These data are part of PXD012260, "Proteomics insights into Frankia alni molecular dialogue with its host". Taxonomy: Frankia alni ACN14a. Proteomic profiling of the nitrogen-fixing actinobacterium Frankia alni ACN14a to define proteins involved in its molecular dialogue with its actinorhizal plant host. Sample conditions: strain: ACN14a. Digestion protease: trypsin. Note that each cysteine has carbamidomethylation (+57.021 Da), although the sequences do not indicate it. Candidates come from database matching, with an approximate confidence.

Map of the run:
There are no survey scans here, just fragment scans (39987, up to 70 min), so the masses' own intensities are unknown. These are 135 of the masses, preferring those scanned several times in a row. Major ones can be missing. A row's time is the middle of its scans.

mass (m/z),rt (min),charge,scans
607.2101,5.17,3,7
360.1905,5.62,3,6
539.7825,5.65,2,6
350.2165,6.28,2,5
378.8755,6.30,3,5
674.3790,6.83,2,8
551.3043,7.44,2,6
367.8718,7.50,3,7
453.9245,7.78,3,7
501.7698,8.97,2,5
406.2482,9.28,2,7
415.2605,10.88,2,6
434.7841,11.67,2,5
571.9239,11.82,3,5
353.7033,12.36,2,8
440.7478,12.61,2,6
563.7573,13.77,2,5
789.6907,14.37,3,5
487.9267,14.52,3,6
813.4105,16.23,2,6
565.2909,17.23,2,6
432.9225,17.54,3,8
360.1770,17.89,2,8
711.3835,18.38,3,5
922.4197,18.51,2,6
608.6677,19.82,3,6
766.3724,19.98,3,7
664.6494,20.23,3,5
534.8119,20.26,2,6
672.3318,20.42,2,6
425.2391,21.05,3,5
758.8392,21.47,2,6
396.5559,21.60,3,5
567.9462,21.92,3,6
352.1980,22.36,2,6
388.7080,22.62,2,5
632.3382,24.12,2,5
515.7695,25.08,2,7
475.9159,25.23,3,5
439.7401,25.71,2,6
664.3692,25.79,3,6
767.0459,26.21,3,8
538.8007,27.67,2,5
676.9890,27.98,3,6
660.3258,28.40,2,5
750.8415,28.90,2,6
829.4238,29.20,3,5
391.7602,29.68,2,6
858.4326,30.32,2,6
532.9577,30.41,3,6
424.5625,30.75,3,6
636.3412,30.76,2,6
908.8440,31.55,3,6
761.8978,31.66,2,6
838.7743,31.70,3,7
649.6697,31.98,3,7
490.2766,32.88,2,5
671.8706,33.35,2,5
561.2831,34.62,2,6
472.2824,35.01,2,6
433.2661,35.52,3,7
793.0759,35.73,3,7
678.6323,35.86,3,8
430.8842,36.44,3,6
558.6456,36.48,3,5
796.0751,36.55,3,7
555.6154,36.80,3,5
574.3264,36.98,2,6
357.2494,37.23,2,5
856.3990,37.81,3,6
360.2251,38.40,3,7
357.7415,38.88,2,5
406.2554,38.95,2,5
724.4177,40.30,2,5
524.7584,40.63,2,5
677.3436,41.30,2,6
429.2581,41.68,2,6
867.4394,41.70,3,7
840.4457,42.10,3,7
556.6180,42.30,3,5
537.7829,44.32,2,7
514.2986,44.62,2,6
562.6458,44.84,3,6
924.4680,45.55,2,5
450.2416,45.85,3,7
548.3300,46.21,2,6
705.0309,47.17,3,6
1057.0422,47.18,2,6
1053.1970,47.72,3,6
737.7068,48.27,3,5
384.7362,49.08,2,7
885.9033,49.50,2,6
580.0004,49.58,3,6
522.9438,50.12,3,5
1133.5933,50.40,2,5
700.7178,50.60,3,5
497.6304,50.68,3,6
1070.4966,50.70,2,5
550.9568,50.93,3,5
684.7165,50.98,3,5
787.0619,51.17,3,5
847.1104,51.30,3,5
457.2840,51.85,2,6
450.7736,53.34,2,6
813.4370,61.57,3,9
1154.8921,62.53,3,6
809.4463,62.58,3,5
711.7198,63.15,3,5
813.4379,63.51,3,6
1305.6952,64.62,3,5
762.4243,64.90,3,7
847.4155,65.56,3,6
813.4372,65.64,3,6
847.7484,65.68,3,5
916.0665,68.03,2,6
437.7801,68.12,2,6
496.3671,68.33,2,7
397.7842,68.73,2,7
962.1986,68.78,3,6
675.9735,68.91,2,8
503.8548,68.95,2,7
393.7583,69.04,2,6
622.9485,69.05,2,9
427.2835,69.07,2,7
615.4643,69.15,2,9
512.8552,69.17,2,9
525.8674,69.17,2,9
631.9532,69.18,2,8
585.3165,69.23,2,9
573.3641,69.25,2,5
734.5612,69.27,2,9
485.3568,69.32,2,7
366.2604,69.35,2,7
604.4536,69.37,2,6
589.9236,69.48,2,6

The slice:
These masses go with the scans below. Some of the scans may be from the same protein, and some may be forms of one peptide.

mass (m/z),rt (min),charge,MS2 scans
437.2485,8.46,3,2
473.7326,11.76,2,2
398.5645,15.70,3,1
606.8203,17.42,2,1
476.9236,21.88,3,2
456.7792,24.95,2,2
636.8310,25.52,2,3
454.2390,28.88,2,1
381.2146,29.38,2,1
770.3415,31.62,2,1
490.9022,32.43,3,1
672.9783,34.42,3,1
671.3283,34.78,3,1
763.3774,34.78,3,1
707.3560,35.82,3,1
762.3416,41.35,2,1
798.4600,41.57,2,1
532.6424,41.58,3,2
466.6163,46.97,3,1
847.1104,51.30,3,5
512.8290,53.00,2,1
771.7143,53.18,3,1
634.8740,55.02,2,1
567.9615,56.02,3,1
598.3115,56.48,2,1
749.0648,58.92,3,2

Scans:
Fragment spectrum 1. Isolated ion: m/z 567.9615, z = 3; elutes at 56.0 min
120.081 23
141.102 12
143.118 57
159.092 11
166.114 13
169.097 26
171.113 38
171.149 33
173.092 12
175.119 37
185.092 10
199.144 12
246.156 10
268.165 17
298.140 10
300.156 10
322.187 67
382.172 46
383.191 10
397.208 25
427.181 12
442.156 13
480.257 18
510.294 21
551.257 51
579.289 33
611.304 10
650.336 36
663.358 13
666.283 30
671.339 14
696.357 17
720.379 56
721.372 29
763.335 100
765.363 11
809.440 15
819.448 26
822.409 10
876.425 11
Best hit: VVPAEELAATAAGFAER
ID confidence: probable
Protein: Enoyl-CoA hydratase (FRAAL3424, Q0RK90)
Ion assignments:
mz,ion
175.12,y(1)
171.15,a(2)
579.29,y(5)
721.37,y(7)
397.21,int. VPAE
120.08,immonium F
268.17,int. VPA
809.44,b(8)
199.14,b(2)
427.18,int. PAEE
876.43,y(9)-NH3
611.30,int. PAEELA
822.41,y(8)
298.14,int. PAE
Probable co-eluting peptide: QSGVEVAIVVGGGNLFR (3+), giving y(2) 322.19, y(6) 663.36, b(7) 671.34, y(7) 720.38, y(8) 819.45

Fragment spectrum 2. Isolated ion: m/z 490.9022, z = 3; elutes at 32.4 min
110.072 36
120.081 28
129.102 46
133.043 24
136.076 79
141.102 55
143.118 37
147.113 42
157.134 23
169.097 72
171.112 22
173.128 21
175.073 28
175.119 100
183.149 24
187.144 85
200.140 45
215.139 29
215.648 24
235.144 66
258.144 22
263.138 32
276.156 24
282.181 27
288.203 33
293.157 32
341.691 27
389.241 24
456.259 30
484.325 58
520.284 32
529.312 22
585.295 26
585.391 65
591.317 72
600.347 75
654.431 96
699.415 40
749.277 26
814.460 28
Best hit: DSPHGEGSIAMLEK
ID confidence: probable
Protein: Membrane protein (FRAAL3808, Q0RJ62)
Ion assignments:
mz,ion
591.32,y(5)
129.10,y(1)-H2O
147.11,y(1)
110.07,immonium H
520.28,y(4)
175.07,a(2)
389.24,y(3)
276.16,y(2)
258.14,y(2)-H2O

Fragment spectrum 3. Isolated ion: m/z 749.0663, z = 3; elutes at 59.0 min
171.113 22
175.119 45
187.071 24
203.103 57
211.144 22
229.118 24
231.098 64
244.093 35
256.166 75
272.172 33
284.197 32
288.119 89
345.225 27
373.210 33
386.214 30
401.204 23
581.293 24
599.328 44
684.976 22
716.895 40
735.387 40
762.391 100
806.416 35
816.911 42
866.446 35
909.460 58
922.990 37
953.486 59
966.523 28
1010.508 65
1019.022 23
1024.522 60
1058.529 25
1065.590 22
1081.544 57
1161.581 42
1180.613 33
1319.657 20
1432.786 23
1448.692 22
Best hit: AALLGPASADVVVATFYNVNPR
ID confidence: probable
Protein: SalK (FRAAL4066, Q0RIG1)
Ion assignments:
mz,ion
762.39,y(6)
256.17,b(3)
1010.51,y(8)
909.46,y(7)
1081.54,y(9)
175.12,y(1)
599.33,y(5)
1180.61,y(10)
272.17,y(2)
284.20,int. LLG
386.21,y(3)
966.52,b(11)
1065.59,b(12)

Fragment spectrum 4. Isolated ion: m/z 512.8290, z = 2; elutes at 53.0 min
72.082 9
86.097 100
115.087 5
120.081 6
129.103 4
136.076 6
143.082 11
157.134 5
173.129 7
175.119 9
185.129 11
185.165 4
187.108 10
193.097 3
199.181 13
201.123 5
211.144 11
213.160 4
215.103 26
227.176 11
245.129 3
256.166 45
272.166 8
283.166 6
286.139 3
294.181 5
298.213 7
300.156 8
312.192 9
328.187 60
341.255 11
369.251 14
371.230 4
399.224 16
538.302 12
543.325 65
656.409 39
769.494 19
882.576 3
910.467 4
Best hit: AALILPTLGR
ID confidence: secure
Protein: Formate dehydrogenase (C-terminal) (FRAAL2445, Q0RN02)
Ion assignments:
mz,ion
86.10,immonium L/I
543.33,y(5)
256.17,b(3)
656.41,y(6)
769.49,y(7)
369.25,b(4)
199.18,int. LI-CO
185.13,int. AL
211.14,int. LP
227.18,int. LI
143.08,b(2)
341.26,a(4)
175.12,y(1)
312.19,int. LPT
272.17,y(5)²⁺
298.21,int. ALI
115.09,a(2)
294.18,int. LPT-H2O
157.13,int. AL-CO
882.58,y(8)

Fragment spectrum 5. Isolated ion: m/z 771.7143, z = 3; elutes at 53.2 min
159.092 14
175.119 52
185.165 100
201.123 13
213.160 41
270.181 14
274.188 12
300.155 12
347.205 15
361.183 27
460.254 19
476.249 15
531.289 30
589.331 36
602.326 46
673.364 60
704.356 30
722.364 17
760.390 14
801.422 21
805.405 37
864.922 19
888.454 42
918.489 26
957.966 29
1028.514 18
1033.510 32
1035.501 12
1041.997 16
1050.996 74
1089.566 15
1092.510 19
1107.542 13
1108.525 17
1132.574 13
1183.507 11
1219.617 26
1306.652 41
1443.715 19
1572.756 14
Best hit: VLGEWGVEHSSVDLTDLEATR
ID confidence: secure
Protein: Cystathionine gamma-synthase, PLP-dependent (metB, Q0RSL0)
Ion assignments:
mz,ion
185.17,a(2)
1051.00,y(19)²⁺
175.12,y(1)
213.16,b(2)
1306.65,y(12)
805.41,y(7)
589.33,y(5)
1033.51,y(9)
704.36,y(6)
957.97,y(17)²⁺
918.49,y(8)
1219.62,y(11)
1443.72,y(13)
864.92,y(16)²⁺
722.36,y(13)²⁺
1042.00,y(19)-H2O²⁺
347.21,y(3)
476.25,y(4)
270.18,b(3)
1572.76,y(14)
159.09,immonium W
1132.57,y(10)
1107.54,y(20)²⁺
300.16,int. LGE

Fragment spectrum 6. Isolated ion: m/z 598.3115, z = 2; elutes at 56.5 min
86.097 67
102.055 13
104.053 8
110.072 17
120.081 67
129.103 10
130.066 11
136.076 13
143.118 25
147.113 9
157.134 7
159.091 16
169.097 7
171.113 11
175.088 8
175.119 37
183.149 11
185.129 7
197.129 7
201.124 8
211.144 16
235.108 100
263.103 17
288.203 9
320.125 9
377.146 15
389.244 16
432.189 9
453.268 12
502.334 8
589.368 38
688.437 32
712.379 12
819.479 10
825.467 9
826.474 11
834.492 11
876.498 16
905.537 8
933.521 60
Best hit: DFGGMVSLTLR
ID confidence: secure
Protein: Cystathionine gamma-synthase, PLP-dependent (metB, Q0RSL0)
Ion assignments:
mz,ion
235.11,a(2)
120.08,immonium F
86.10,immonium L/I
933.52,y(9)
589.37,y(5)
175.12,y(1)
688.44,y(6)
263.10,b(2)
876.50,y(8)
377.15,b(4)
819.48,y(7)
288.20,y(2)
320.13,b(3)
201.12,int. SL
104.05,immonium M
502.33,y(4)

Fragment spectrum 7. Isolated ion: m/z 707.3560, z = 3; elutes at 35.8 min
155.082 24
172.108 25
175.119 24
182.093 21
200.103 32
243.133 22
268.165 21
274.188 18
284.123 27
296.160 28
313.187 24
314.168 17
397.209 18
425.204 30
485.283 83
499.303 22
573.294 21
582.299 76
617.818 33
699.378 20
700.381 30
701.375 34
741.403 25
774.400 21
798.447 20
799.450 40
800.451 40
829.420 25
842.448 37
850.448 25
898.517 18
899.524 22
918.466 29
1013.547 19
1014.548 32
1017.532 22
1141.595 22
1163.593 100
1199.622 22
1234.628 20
Best hit: QAIEMAELAPSHTQNPQVR
ID confidence: secure
Protein: DUF305 domain-containing protein (FRAAL0899, Q0RS99)
Ion assignments:
mz,ion
1163.59,y(10)
582.30,y(10)²⁺
842.45,y(7)
617.82,y(11)²⁺
200.10,b(2)
425.20,b(4)-NH3
296.16,b(3)-NH3
172.11,a(2)
741.40,y(6)
175.12,y(1)
313.19,b(3)
243.13,int. IE
499.30,y(4)
774.40,y(14)²⁺
573.29,y(10)-H2O²⁺
182.09,b(2)-H2O
1234.63,y(11)
274.19,y(2)

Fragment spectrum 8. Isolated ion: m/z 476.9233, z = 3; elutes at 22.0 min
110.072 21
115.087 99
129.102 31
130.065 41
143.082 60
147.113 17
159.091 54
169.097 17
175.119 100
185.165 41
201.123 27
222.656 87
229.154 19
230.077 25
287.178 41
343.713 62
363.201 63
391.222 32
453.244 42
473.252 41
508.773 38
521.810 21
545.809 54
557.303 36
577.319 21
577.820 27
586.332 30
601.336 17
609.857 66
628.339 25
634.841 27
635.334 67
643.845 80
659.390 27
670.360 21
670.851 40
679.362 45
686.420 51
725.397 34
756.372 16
Best hit: AADEVVRDEIRR
ID confidence: secure
Protein: GMP synthase [glutamine-hydrolyzing] (guaA, Q0RRK6)
Ion assignments:
mz,ion
175.12,y(1)
115.09,a(2)
222.66,y(3)²⁺
643.85,y(10)²⁺
635.33,y(10)-NH3²⁺
143.08,b(2)
679.36,y(11)²⁺
453.24,y(11)³⁺
287.18,y(4)²⁺
670.85,y(11)-NH3²⁺
391.22,y(9)³⁺
586.33,y(9)²⁺
634.84,y(10)-H2O²⁺
577.82,y(9)-NH3²⁺
670.36,y(5)-H2O
521.81,y(8)²⁺

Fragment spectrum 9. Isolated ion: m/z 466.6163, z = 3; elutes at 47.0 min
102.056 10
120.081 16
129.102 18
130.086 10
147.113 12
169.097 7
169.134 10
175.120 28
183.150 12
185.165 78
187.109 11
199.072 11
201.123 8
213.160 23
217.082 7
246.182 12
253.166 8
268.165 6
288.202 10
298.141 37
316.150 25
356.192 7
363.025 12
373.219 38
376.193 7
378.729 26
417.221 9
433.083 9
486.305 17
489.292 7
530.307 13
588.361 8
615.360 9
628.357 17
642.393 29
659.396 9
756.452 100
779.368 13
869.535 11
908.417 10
Best hit: LVESVIPAVWRK selected as M+1
ID confidence: secure
Protein: SalK (FRAAL4066, Q0RIG1)
Ion assignments:
mz,ion
756.45,y(6)
185.17,a(2)
298.14,int. VES-H2O
378.73,y(6)²⁺
316.15,int. VES
213.16,b(2)
129.10,y(1)-H2O
147.11,y(1)
187.11,int. SV
199.07,int. ES-H2O
869.54,y(7)
130.09,y(1)-NH3
102.06,immonium E
659.40,y(5)
588.36,y(4)
169.10,int. PA
217.08,int. ES
489.29,y(3)
268.17,int. PAV

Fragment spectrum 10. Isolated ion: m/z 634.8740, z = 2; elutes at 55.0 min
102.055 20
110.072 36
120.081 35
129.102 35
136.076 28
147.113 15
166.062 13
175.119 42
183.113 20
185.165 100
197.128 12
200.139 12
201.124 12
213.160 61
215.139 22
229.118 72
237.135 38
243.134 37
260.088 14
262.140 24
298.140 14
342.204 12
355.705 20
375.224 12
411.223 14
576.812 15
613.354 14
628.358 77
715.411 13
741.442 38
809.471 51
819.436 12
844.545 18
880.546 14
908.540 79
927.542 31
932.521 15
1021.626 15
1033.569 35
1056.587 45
Best hit: LVESVIPAVWR
ID confidence: secure
Protein: SalK (FRAAL4066, Q0RIG1)
Ion assignments:
mz,ion
185.17,a(2)
908.54,b(9)
628.36,y(5)
229.12,int. VE
213.16,b(2)
809.47,b(8)
1056.59,y(9)
175.12,y(1)
741.44,y(6)
927.54,y(8)
102.06,immonium E
880.55,a(9)
411.22,b(4)-H2O
342.20,b(3)
201.12,int. VE-CO

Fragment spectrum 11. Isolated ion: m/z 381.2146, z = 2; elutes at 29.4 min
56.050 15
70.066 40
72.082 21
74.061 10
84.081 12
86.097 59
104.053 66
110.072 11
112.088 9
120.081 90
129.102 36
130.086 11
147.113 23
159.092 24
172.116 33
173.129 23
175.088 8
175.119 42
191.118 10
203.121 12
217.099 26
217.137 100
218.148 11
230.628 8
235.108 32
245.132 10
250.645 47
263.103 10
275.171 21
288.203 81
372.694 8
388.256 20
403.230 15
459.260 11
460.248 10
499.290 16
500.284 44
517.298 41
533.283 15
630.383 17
Best hit: MIELGAK
ID confidence: secure
Protein: SalK (FRAAL4066, Q0RIG1)
Ion assignments:
mz,ion
217.14,a(2)
104.05,immonium M
86.10,immonium L/I
517.30,y(5)
129.10,y(1)-H2O
147.11,y(1)
275.17,y(3)
388.26,y(4)
630.38,y(6)
499.29,y(5)-H2O
84.08,immonium K-NH3
130.09,y(1)-NH3
218.15,y(2)
245.13,b(2)

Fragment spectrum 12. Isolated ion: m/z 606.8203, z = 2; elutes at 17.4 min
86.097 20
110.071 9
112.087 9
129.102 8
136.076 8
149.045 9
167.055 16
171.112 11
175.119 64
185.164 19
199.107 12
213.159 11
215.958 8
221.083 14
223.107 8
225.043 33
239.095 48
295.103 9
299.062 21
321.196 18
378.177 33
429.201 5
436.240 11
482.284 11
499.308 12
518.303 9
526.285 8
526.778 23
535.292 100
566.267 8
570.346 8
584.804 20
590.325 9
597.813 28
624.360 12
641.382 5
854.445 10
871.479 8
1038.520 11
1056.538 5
Best hit: [+42.0106]-TPTTEAAPARR
ID confidence: secure
Protein: Membrane protein (FRAAL3808, Q0RJ62)
Ion assignments:
mz,ion
535.29,y(10)²⁺
175.12,y(1)
597.81,prec-H2O²⁺
526.78,y(10)-NH3²⁺
321.20,y(6)²⁺
499.31,y(4)
624.36,y(6)-NH3
199.11,int. PT
171.11,int. PT-CO
436.24,y(8)²⁺
1038.52,b(10)
482.28,y(4)-NH3
854.45,y(8)-NH3
112.09,immonium R-NH3
223.11,b(2)-H2O
570.35,y(5)
526.29,y(10)-H2O²⁺
871.48,y(8)
641.38,y(6)

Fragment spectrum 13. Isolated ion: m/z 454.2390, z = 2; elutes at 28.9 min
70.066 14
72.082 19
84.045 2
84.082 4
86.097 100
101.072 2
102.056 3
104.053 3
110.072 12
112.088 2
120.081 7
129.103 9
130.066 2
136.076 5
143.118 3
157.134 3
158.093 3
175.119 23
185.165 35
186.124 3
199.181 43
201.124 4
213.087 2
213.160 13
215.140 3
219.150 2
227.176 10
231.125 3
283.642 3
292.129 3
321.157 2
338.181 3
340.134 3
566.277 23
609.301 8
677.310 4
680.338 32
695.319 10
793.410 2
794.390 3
Best hit: IVEPMYR
ID confidence: secure
Protein: Formate dehydrogenase (C-terminal) (FRAAL2445, Q0RN02)
Ion assignments:
mz,ion
86.10,immonium L/I
185.17,a(2)
175.12,y(1)
566.28,y(4)
72.08,immonium V
70.07,immonium P
213.16,b(2)
695.32,y(5)
136.08,immonium Y
677.31,y(5)-H2O
104.05,immonium M
338.18,y(2)
102.06,immonium E
283.64,y(4)²⁺
794.39,y(6)
158.09,y(1)-NH3
84.05,immonium E-H2O
112.09,immonium R-NH3
321.16,y(2)-NH3

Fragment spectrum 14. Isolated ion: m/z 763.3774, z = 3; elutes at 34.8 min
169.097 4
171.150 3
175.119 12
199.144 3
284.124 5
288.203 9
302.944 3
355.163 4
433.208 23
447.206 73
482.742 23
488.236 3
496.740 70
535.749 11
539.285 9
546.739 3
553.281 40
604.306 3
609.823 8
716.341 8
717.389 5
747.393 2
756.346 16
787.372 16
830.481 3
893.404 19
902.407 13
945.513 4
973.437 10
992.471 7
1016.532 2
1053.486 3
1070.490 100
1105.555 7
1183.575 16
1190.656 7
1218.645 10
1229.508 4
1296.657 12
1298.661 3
Best hit: AVCRPGDHVIIPADAYGGTYR
ID confidence: secure
Protein: Cystathionine gamma-synthase, PLP-dependent (metB, Q0RSL0)
Ion assignments:
mz,ion
1070.49,y(10)
447.21,b(8)²⁺
496.74,b(9)²⁺
893.40,b(8)
1183.58,y(11)
787.37,y(7)
756.35,b(7)
902.41,y(8)
1296.66,y(12)
175.12,y(1)
535.75,y(10)²⁺
1218.65,b(11)
973.44,y(9)
716.34,y(6)
609.82,b(11)²⁺
1105.56,b(10)
992.47,b(9)
284.12,int. PAD
355.16,int. PADA
169.10,int. PA
1298.66,b(12)-NH3

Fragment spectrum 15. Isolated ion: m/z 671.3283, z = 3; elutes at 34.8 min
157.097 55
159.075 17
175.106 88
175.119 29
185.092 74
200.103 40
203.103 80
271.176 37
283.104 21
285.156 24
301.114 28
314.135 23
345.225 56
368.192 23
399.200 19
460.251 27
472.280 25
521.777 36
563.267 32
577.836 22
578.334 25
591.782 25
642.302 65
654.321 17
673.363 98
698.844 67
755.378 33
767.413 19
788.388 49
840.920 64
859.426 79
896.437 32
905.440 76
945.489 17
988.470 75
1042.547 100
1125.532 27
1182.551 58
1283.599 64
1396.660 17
Best hit: TTEGNLLTGHEADGGVDVAR
ID confidence: secure
Protein: SalK (FRAAL4066, Q0RIG1)
Ion assignments:
mz,ion
673.36,y(7)
175.11,a(2)
203.10,b(2)
859.43,y(9)
905.44,y(18)²⁺
988.47,y(10)
185.09,b(2)-H2O
698.84,y(14)²⁺
642.30,y(13)²⁺
1283.60,y(13)
840.92,y(17)²⁺
1182.55,y(12)
345.23,y(3)
157.10,int. GV
788.39,y(8)
896.44,y(18)-H2O²⁺
563.27,y(11)²⁺
175.12,y(1)
301.11,int. EGN
1125.53,y(11)
460.25,y(4)
591.78,y(12)²⁺
285.16,int. GNL
314.14,b(3)-H2O
283.10,int. EGN-H2O
159.08,int. TG

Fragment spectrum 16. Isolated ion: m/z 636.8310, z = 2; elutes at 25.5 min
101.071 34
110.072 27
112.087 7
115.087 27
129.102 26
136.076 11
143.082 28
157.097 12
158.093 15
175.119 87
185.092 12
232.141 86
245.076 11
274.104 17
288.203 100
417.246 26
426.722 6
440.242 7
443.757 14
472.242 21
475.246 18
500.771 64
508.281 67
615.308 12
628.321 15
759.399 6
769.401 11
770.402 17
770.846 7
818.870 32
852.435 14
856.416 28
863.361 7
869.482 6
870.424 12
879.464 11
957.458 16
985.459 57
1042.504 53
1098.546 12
Against scan 8, this peptide measures about 156.10 Da lighter. Shared peaks include that scan's b(2) and y(1). Shifted by that mass, divided by the ion's charge: scan 8's y(8)²⁺ to 443.76 (y(7)²⁺ here), y(9)²⁺ to 508.28 (y(8)²⁺ here).
Best hit: AADEVVRDEIR
ID confidence: secure
Protein: GMP synthase [glutamine-hydrolyzing] (guaA, Q0RRK6)
Ion assignments:
mz,ion
288.20,y(2)
175.12,y(1)
508.28,y(8)²⁺
985.46,b(9)
143.08,b(2)
856.42,b(8)
115.09,a(2)
417.25,y(3)
957.46,a(9)
158.09,y(1)-NH3
628.32,prec-NH3²⁺
443.76,y(7)²⁺
1098.55,b(10)
245.08,int. DE
112.09,immonium R-NH3
869.48,y(7)-NH3

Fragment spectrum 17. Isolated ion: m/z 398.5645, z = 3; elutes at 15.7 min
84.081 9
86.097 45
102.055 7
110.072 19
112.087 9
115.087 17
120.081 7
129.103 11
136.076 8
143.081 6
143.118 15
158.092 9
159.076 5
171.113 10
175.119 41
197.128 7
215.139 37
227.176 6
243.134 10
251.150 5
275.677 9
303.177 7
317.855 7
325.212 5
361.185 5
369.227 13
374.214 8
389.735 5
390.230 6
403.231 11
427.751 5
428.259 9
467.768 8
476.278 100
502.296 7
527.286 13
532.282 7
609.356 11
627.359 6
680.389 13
Best hit: LEPARGPVAGAR
ID confidence: secure
Protein: Formate dehydrogenase (C-terminal) (FRAAL2445, Q0RN02)
Ion assignments:
mz,ion
476.28,y(10)²⁺
86.10,immonium L/I
175.12,y(1)
215.14,a(2)
143.12,int. VA-CO
171.11,int. VA
243.13,b(2)
112.09,immonium R-NH3
158.09,y(1)-NH3
467.77,y(10)-NH3²⁺
374.21,y(4)
532.28,y(11)-NH3²⁺
317.86,y(10)³⁺
197.13,int. PV
303.18,y(3)
102.06,immonium E
627.36,y(7)
427.75,y(9)²⁺

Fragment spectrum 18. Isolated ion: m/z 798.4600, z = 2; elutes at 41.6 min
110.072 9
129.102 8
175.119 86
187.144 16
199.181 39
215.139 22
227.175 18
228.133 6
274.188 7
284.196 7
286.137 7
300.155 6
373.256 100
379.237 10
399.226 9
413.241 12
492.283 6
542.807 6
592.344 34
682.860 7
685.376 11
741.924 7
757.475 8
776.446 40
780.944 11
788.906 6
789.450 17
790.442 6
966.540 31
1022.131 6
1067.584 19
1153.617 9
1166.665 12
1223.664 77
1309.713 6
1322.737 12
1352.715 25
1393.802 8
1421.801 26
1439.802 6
Best hit: IIGEVTPERLDVVR
ID confidence: secure
Protein: GMP synthase [glutamine-hydrolyzing] (guaA, Q0RRK6)
Ion assignments:
mz,ion
373.26,y(3)
175.12,y(1)
1223.66,b(11)
199.18,a(2)
592.34,y(10)²⁺
966.54,y(8)-NH3
1421.80,b(13)
1352.72,y(12)-NH3
1067.58,y(9)-NH3
227.18,b(2)
789.45,prec-H2O²⁺
1322.74,b(12)
1166.67,y(10)-NH3
413.24,b(4)
685.38,y(12)²⁺
399.23,int. IGEV
757.48,y(6)
1393.80,a(13)
286.14,int. GEV
274.19,y(2)
741.92,y(13)²⁺
284.20,b(3)
300.16,int. IGE
542.81,y(9)²⁺
492.28,y(8)²⁺

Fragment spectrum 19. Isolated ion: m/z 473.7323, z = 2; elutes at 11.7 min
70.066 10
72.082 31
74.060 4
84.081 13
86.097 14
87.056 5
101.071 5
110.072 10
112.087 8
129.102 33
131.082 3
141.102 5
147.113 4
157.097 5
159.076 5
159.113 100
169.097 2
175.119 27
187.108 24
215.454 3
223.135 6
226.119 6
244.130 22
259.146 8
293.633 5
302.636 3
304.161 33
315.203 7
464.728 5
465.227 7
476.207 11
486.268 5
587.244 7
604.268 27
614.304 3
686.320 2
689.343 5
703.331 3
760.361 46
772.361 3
Best hit: SVGVQGDER
ID confidence: secure
Protein: GMP synthase [glutamine-hydrolyzing] (guaA, Q0RRK6)
Ion assignments:
mz,ion
159.11,a(2)
760.36,y(7)
129.10,int. VG-CO
304.16,y(2)
72.08,immonium V
175.12,y(1)
604.27,y(5)
187.11,b(2)
244.13,b(3)
476.21,y(4)
112.09,immonium R-NH3
587.24,y(5)-NH3
465.23,prec-NH3²⁺
226.12,b(3)-H2O
157.10,int. VG
464.73,prec-H2O²⁺
293.63,y(5)-H2O²⁺
101.07,immonium Q
302.64,y(5)²⁺
703.33,y(6)
686.32,y(6)-NH3
169.10,b(2)-H2O

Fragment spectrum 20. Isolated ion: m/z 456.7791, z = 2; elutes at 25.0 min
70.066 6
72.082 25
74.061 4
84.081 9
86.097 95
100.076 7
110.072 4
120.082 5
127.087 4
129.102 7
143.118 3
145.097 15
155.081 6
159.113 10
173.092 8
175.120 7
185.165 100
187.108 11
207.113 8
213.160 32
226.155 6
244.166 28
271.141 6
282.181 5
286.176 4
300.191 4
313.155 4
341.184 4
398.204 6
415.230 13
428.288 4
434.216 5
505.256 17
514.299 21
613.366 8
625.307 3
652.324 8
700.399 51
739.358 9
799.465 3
Best hit: none found

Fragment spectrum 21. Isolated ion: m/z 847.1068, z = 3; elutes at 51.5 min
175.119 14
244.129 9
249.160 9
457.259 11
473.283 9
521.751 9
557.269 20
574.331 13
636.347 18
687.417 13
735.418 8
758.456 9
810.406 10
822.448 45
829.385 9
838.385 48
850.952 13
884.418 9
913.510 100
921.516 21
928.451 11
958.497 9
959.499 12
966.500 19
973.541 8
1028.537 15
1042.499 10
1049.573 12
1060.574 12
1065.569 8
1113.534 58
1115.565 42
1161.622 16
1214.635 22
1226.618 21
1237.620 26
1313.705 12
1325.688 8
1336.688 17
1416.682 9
Best hit: YLGGHSDVVGGAIVVSDPELGTQLR
ID confidence: secure
Protein: Cystathionine gamma-synthase, PLP-dependent (metB, Q0RSL0)
Ion assignments:
mz,ion
913.51,y(8)
1113.53,b(12)
1115.57,y(10)
1214.64,y(11)
1226.62,b(13)
557.27,b(12)²⁺
1028.54,y(9)
175.12,y(1)
687.42,y(6)
574.33,y(5)
1313.71,y(12)
457.26,y(8)²⁺
928.45,b(9)
1042.50,b(11)
249.16,a(2)
829.39,b(8)
521.75,b(11)²⁺
1325.69,b(14)
Probable co-eluting peptide: AKSESFAYPAINVTSSQTLNAALR (3+), giving y(7) 758.46, b(8) 884.42, y(9) 973.54, y(10) 1060.57, y(11) 1161.62

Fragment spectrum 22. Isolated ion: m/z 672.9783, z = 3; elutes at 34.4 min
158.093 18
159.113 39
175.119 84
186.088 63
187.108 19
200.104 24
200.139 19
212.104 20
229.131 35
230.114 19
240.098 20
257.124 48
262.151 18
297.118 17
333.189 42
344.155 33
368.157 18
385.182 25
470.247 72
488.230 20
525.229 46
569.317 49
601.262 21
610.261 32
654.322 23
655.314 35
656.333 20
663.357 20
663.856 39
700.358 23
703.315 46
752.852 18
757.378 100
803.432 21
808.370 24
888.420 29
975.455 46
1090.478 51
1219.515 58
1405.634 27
Best hit: AGGAQQVSVEDSMGMVHASR
ID confidence: secure
Protein: Formate dehydrogenase (C-terminal) (FRAAL2445, Q0RN02)
Ion assignments:
mz,ion
757.38,y(7)
175.12,y(1)
470.25,y(4)
186.09,b(3)
1219.52,y(11)
1090.48,y(10)
569.32,y(5)
257.12,b(4)
703.32,y(13)²⁺
975.46,y(9)
333.19,y(3)
159.11,int. VS-CO
229.13,a(4)
610.26,y(11)²⁺
888.42,y(8)
1405.63,y(13)
385.18,b(5)
200.10,int. AQ
808.37,y(15)-NH3²⁺
700.36,y(6)
601.26,y(11)-H2O²⁺
488.23,y(9)²⁺
187.11,int. VS
158.09,a(3)
368.16,b(5)-NH3
262.15,y(2)
752.85,y(14)²⁺

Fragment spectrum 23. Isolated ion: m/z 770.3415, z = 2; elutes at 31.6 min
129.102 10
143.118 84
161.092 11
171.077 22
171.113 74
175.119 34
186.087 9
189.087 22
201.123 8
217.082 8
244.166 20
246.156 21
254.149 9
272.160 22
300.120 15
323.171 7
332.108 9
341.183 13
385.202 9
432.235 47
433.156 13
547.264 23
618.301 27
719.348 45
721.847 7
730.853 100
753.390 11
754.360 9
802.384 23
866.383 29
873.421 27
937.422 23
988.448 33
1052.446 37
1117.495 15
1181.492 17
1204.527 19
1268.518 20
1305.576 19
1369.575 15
Best hit: AVTSEDAM[+15.9949]TADWAR
ID confidence: secure
Protein: GMP synthase [glutamine-hydrolyzing] (guaA, Q0RRK6)
Ion assignments:
mz,ion
143.12,a(2)
171.11,b(2)
432.24,y(3)
719.35,y(6)
1052.45,y(9)
175.12,y(1)
988.45,y(9)-CH4SO
866.38,y(7)
873.42,y(8)-CH4SO
618.30,y(5)
547.26,y(4)
937.42,y(8)
802.38,y(7)-CH4SO
171.08,int. TS-H2O
272.16,b(3)
189.09,int. TS
246.16,y(2)
1268.52,y(11)
244.17,a(3)
1204.53,y(11)-CH4SO
1305.58,y(12)-CH4SO
1181.49,y(10)
1369.58,y(12)
1117.50,y(10)-CH4SO
341.18,b(4)-H2O
433.16,int. TSED
161.09,int. TS-CO
332.11,int. SED
254.15,b(3)-H2O
217.08,int. SE
201.12,int. VT

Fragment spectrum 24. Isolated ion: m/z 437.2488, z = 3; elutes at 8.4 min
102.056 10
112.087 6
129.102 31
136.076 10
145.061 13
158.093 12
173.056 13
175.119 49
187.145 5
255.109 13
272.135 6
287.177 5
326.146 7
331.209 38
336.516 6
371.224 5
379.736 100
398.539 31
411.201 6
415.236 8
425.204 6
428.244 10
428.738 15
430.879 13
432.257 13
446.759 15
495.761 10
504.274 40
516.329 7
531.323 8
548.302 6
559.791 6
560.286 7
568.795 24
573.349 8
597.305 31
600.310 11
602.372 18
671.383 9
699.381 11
Best hit: TLPAAGHPRPHR
ID confidence: uncertain
Protein: WD-40 repeat protein (FRAAL4150, Q0RI79), if the peptide is right
Ion assignments:
mz,ion
175.12,y(1)
428.74,y(7)²⁺
158.09,y(1)-NH3
548.30,y(10)²⁺
559.79,b(11)-NH3²⁺
112.09,immonium R-NH3
187.15,a(2)

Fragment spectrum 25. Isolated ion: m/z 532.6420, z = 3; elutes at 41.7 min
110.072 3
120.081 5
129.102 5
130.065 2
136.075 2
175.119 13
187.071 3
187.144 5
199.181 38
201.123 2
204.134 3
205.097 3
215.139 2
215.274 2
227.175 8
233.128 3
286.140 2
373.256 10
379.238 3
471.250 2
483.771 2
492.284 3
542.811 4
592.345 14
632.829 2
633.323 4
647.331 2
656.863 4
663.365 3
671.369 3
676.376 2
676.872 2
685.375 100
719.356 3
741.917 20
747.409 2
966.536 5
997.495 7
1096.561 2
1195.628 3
Same neutral mass as scan 18, in a different charge state and at about the same time. Shared peaks include scan 18's b(2), y(1), y(3), y(8)²⁺, y(9)²⁺, y(10)²⁺, y(12)²⁺ and y(13)²⁺.
Best hit: IIGEVTPERLDVVR
ID confidence: secure
Protein: GMP synthase [glutamine-hydrolyzing] (guaA, Q0RRK6)
Ion assignments:
mz,ion
685.38,y(12)²⁺
199.18,a(2)
741.92,y(13)²⁺
592.35,y(10)²⁺
175.12,y(1)
373.26,y(3)
227.18,b(2)
966.54,y(8)-NH3
542.81,y(9)²⁺
656.86,y(11)²⁺
187.07,int. GE
492.28,y(8)²⁺
379.24,y(6)²⁺
286.14,int. GEV
483.77,y(8)-NH3²⁺
676.87,y(12)-H2O²⁺ isotope
676.38,y(12)-H2O²⁺
201.12,int. VT

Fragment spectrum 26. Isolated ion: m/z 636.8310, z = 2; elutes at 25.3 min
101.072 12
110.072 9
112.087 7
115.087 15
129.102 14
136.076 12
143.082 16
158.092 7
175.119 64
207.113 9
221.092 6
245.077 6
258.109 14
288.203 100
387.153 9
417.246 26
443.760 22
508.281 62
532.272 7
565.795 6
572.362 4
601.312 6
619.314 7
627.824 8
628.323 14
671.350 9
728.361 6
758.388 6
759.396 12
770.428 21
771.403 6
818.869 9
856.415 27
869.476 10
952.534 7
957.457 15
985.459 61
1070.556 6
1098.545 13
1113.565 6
Same precursor as scan 16 and at about the same time. The peaks in common include scan 16's b(8), b(9), b(10), y(1), y(2), y(3), y(7)²⁺ and y(8)²⁺.
Best hit: AADEVVRDEIR
ID confidence: secure
Protein: GMP synthase [glutamine-hydrolyzing] (guaA, Q0RRK6)
Ion assignments:
mz,ion
288.20,y(2)
175.12,y(1)
508.28,y(8)²⁺
985.46,b(9)
856.42,b(8)
417.25,y(3)
443.76,y(7)²⁺
143.08,b(2)
115.09,a(2)
258.11,b(3)
628.32,prec-NH3²⁺
1098.55,b(10)
869.48,y(7)-NH3
671.35,y(5)-NH3
387.15,b(4)
627.82,prec-H2O²⁺
532.27,y(4)
158.09,y(1)-NH3
112.09,immonium R-NH3
565.80,y(9)²⁺
245.08,int. DE
601.31,y(10)²⁺

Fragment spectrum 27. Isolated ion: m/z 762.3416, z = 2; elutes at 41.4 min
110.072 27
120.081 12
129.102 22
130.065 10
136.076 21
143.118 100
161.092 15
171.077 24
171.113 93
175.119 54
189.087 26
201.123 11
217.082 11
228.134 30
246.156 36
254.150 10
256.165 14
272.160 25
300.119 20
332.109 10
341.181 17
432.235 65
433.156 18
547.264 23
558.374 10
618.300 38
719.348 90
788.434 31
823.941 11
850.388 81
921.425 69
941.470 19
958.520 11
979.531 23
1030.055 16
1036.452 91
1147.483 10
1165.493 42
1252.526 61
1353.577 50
Against scan 23, this peptide measures about 16.00 Da lighter. The peaks in common include scan 23's b(2), b(3), y(1), y(2), y(3), y(4), y(5) and y(6). Moved by the same mass: that scan's y(7) to 850.39, y(8) to 921.43, y(9) to 1036.45, y(10) to 1165.49, y(11) to 1252.53.
Best hit: AVTSEDAMTADWAR
ID confidence: secure
Protein: GMP synthase [glutamine-hydrolyzing] (guaA, Q0RRK6)
Ion assignments:
mz,ion
143.12,a(2)
171.11,b(2)
1036.45,y(9)
719.35,y(6)
850.39,y(7)
921.43,y(8)
432.24,y(3)
1252.53,y(11)
175.12,y(1)
1353.58,y(12)
1165.49,y(10)
618.30,y(5)
246.16,y(2)
189.09,int. TS
272.16,b(3)
171.08,int. TS-H2O
547.26,y(4)
433.16,int. TSED
341.18,b(4)-H2O
161.09,int. TS-CO
217.08,int. SE
201.12,int. VT
254.15,b(3)-H2O
1147.48,y(10)-H2O
332.11,int. SED

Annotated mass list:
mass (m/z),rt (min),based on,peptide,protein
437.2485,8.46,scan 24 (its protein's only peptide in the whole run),TLPAAGHPRPHR (only a guess),"WD-40 repeat protein (Q0RI79), if the peptide is right (rests on one peptide)"
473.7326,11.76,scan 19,SVGVQGDER,guaA
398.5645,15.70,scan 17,LEPARGPVAGAR,Formate dehydrogenase (C-terminal) (Q0RN02)
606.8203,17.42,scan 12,[+42.0106]-TPTTEAAPARR,Membrane protein (Q0RJ62)
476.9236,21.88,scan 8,AADEVVRDEIRR,guaA
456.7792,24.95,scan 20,not assigned,-
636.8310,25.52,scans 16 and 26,AADEVVRDEIR,guaA
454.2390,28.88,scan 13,IVEPMYR,Formate dehydrogenase (C-terminal) (Q0RN02)
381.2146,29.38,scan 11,MIELGAK,SalK (Q0RIG1)
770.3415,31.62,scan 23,AVTSEDAM[+15.9949]TADWAR,guaA
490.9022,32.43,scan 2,DSPHGEGSIAMLEK,Membrane protein (Q0RJ62)
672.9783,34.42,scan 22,AGGAQQVSVEDSMGMVHASR,Formate dehydrogenase (C-terminal) (Q0RN02)
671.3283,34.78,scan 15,TTEGNLLTGHEADGGVDVAR,SalK (Q0RIG1)
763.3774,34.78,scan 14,AVCRPGDHVIIPADAYGGTYR,metB
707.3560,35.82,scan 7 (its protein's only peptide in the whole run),QAIEMAELAPSHTQNPQVR,DUF305 domain-containing protein (Q0RS99) (rests on one peptide)
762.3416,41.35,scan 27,AVTSEDAMTADWAR,guaA
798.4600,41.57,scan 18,IIGEVTPERLDVVR,guaA
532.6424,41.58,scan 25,IIGEVTPERLDVVR,guaA
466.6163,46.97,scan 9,LVESVIPAVWRK selected as M+1,SalK (Q0RIG1)
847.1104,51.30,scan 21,YLGGHSDVVGGAIVVSDPELGTQLR,metB
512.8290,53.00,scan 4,AALILPTLGR,Formate dehydrogenase (C-terminal) (Q0RN02)
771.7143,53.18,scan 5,VLGEWGVEHSSVDLTDLEATR,metB
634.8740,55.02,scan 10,LVESVIPAVWR,SalK (Q0RIG1)
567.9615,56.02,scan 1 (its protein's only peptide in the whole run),VVPAEELAATAAGFAER,Enoyl-CoA hydratase (Q0RK90) (rests on one peptide)
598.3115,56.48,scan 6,DFGGMVSLTLR,metB
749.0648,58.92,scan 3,AALLGPASADVVVATFYNVNPR,SalK (Q0RIG1)

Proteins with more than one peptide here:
- Scans 2 and 12: 2 peptides of Membrane protein (FRAAL3808, Q0RJ62). These scans cover residues 2-12 and 104-117 of its 655 residues.
- Scans 3, 9, 10, 11 and 15: 5 peptides of SalK (FRAAL4066, Q0RIG1). These scans cover residues 2-21, 65-98 and 302-308 of its 328 residues.
- Scans 4, 13, 17 and 22: 4 peptides of Formate dehydrogenase (C-terminal) (FRAAL2445, Q0RN02). These scans cover residues 123-129, 513-522, 529-548 and 763-774 of its 774 residues.
- Scans 5, 6, 14 and 21: 4 peptides of Cystathionine gamma-synthase, PLP-dependent (metB, Q0RSL0). These scans cover residues 92-112, 117-137, 206-230 and 302-312 of its 392 residues.
- Scans 8, 16, 18, 19, 23, 25, 26 and 27: 5 peptides of GMP synthase [glutamine-hydrolyzing] (guaA, Q0RRK6). These scans cover residues 448-473, 493-501 and 511-524 of its 562 residues.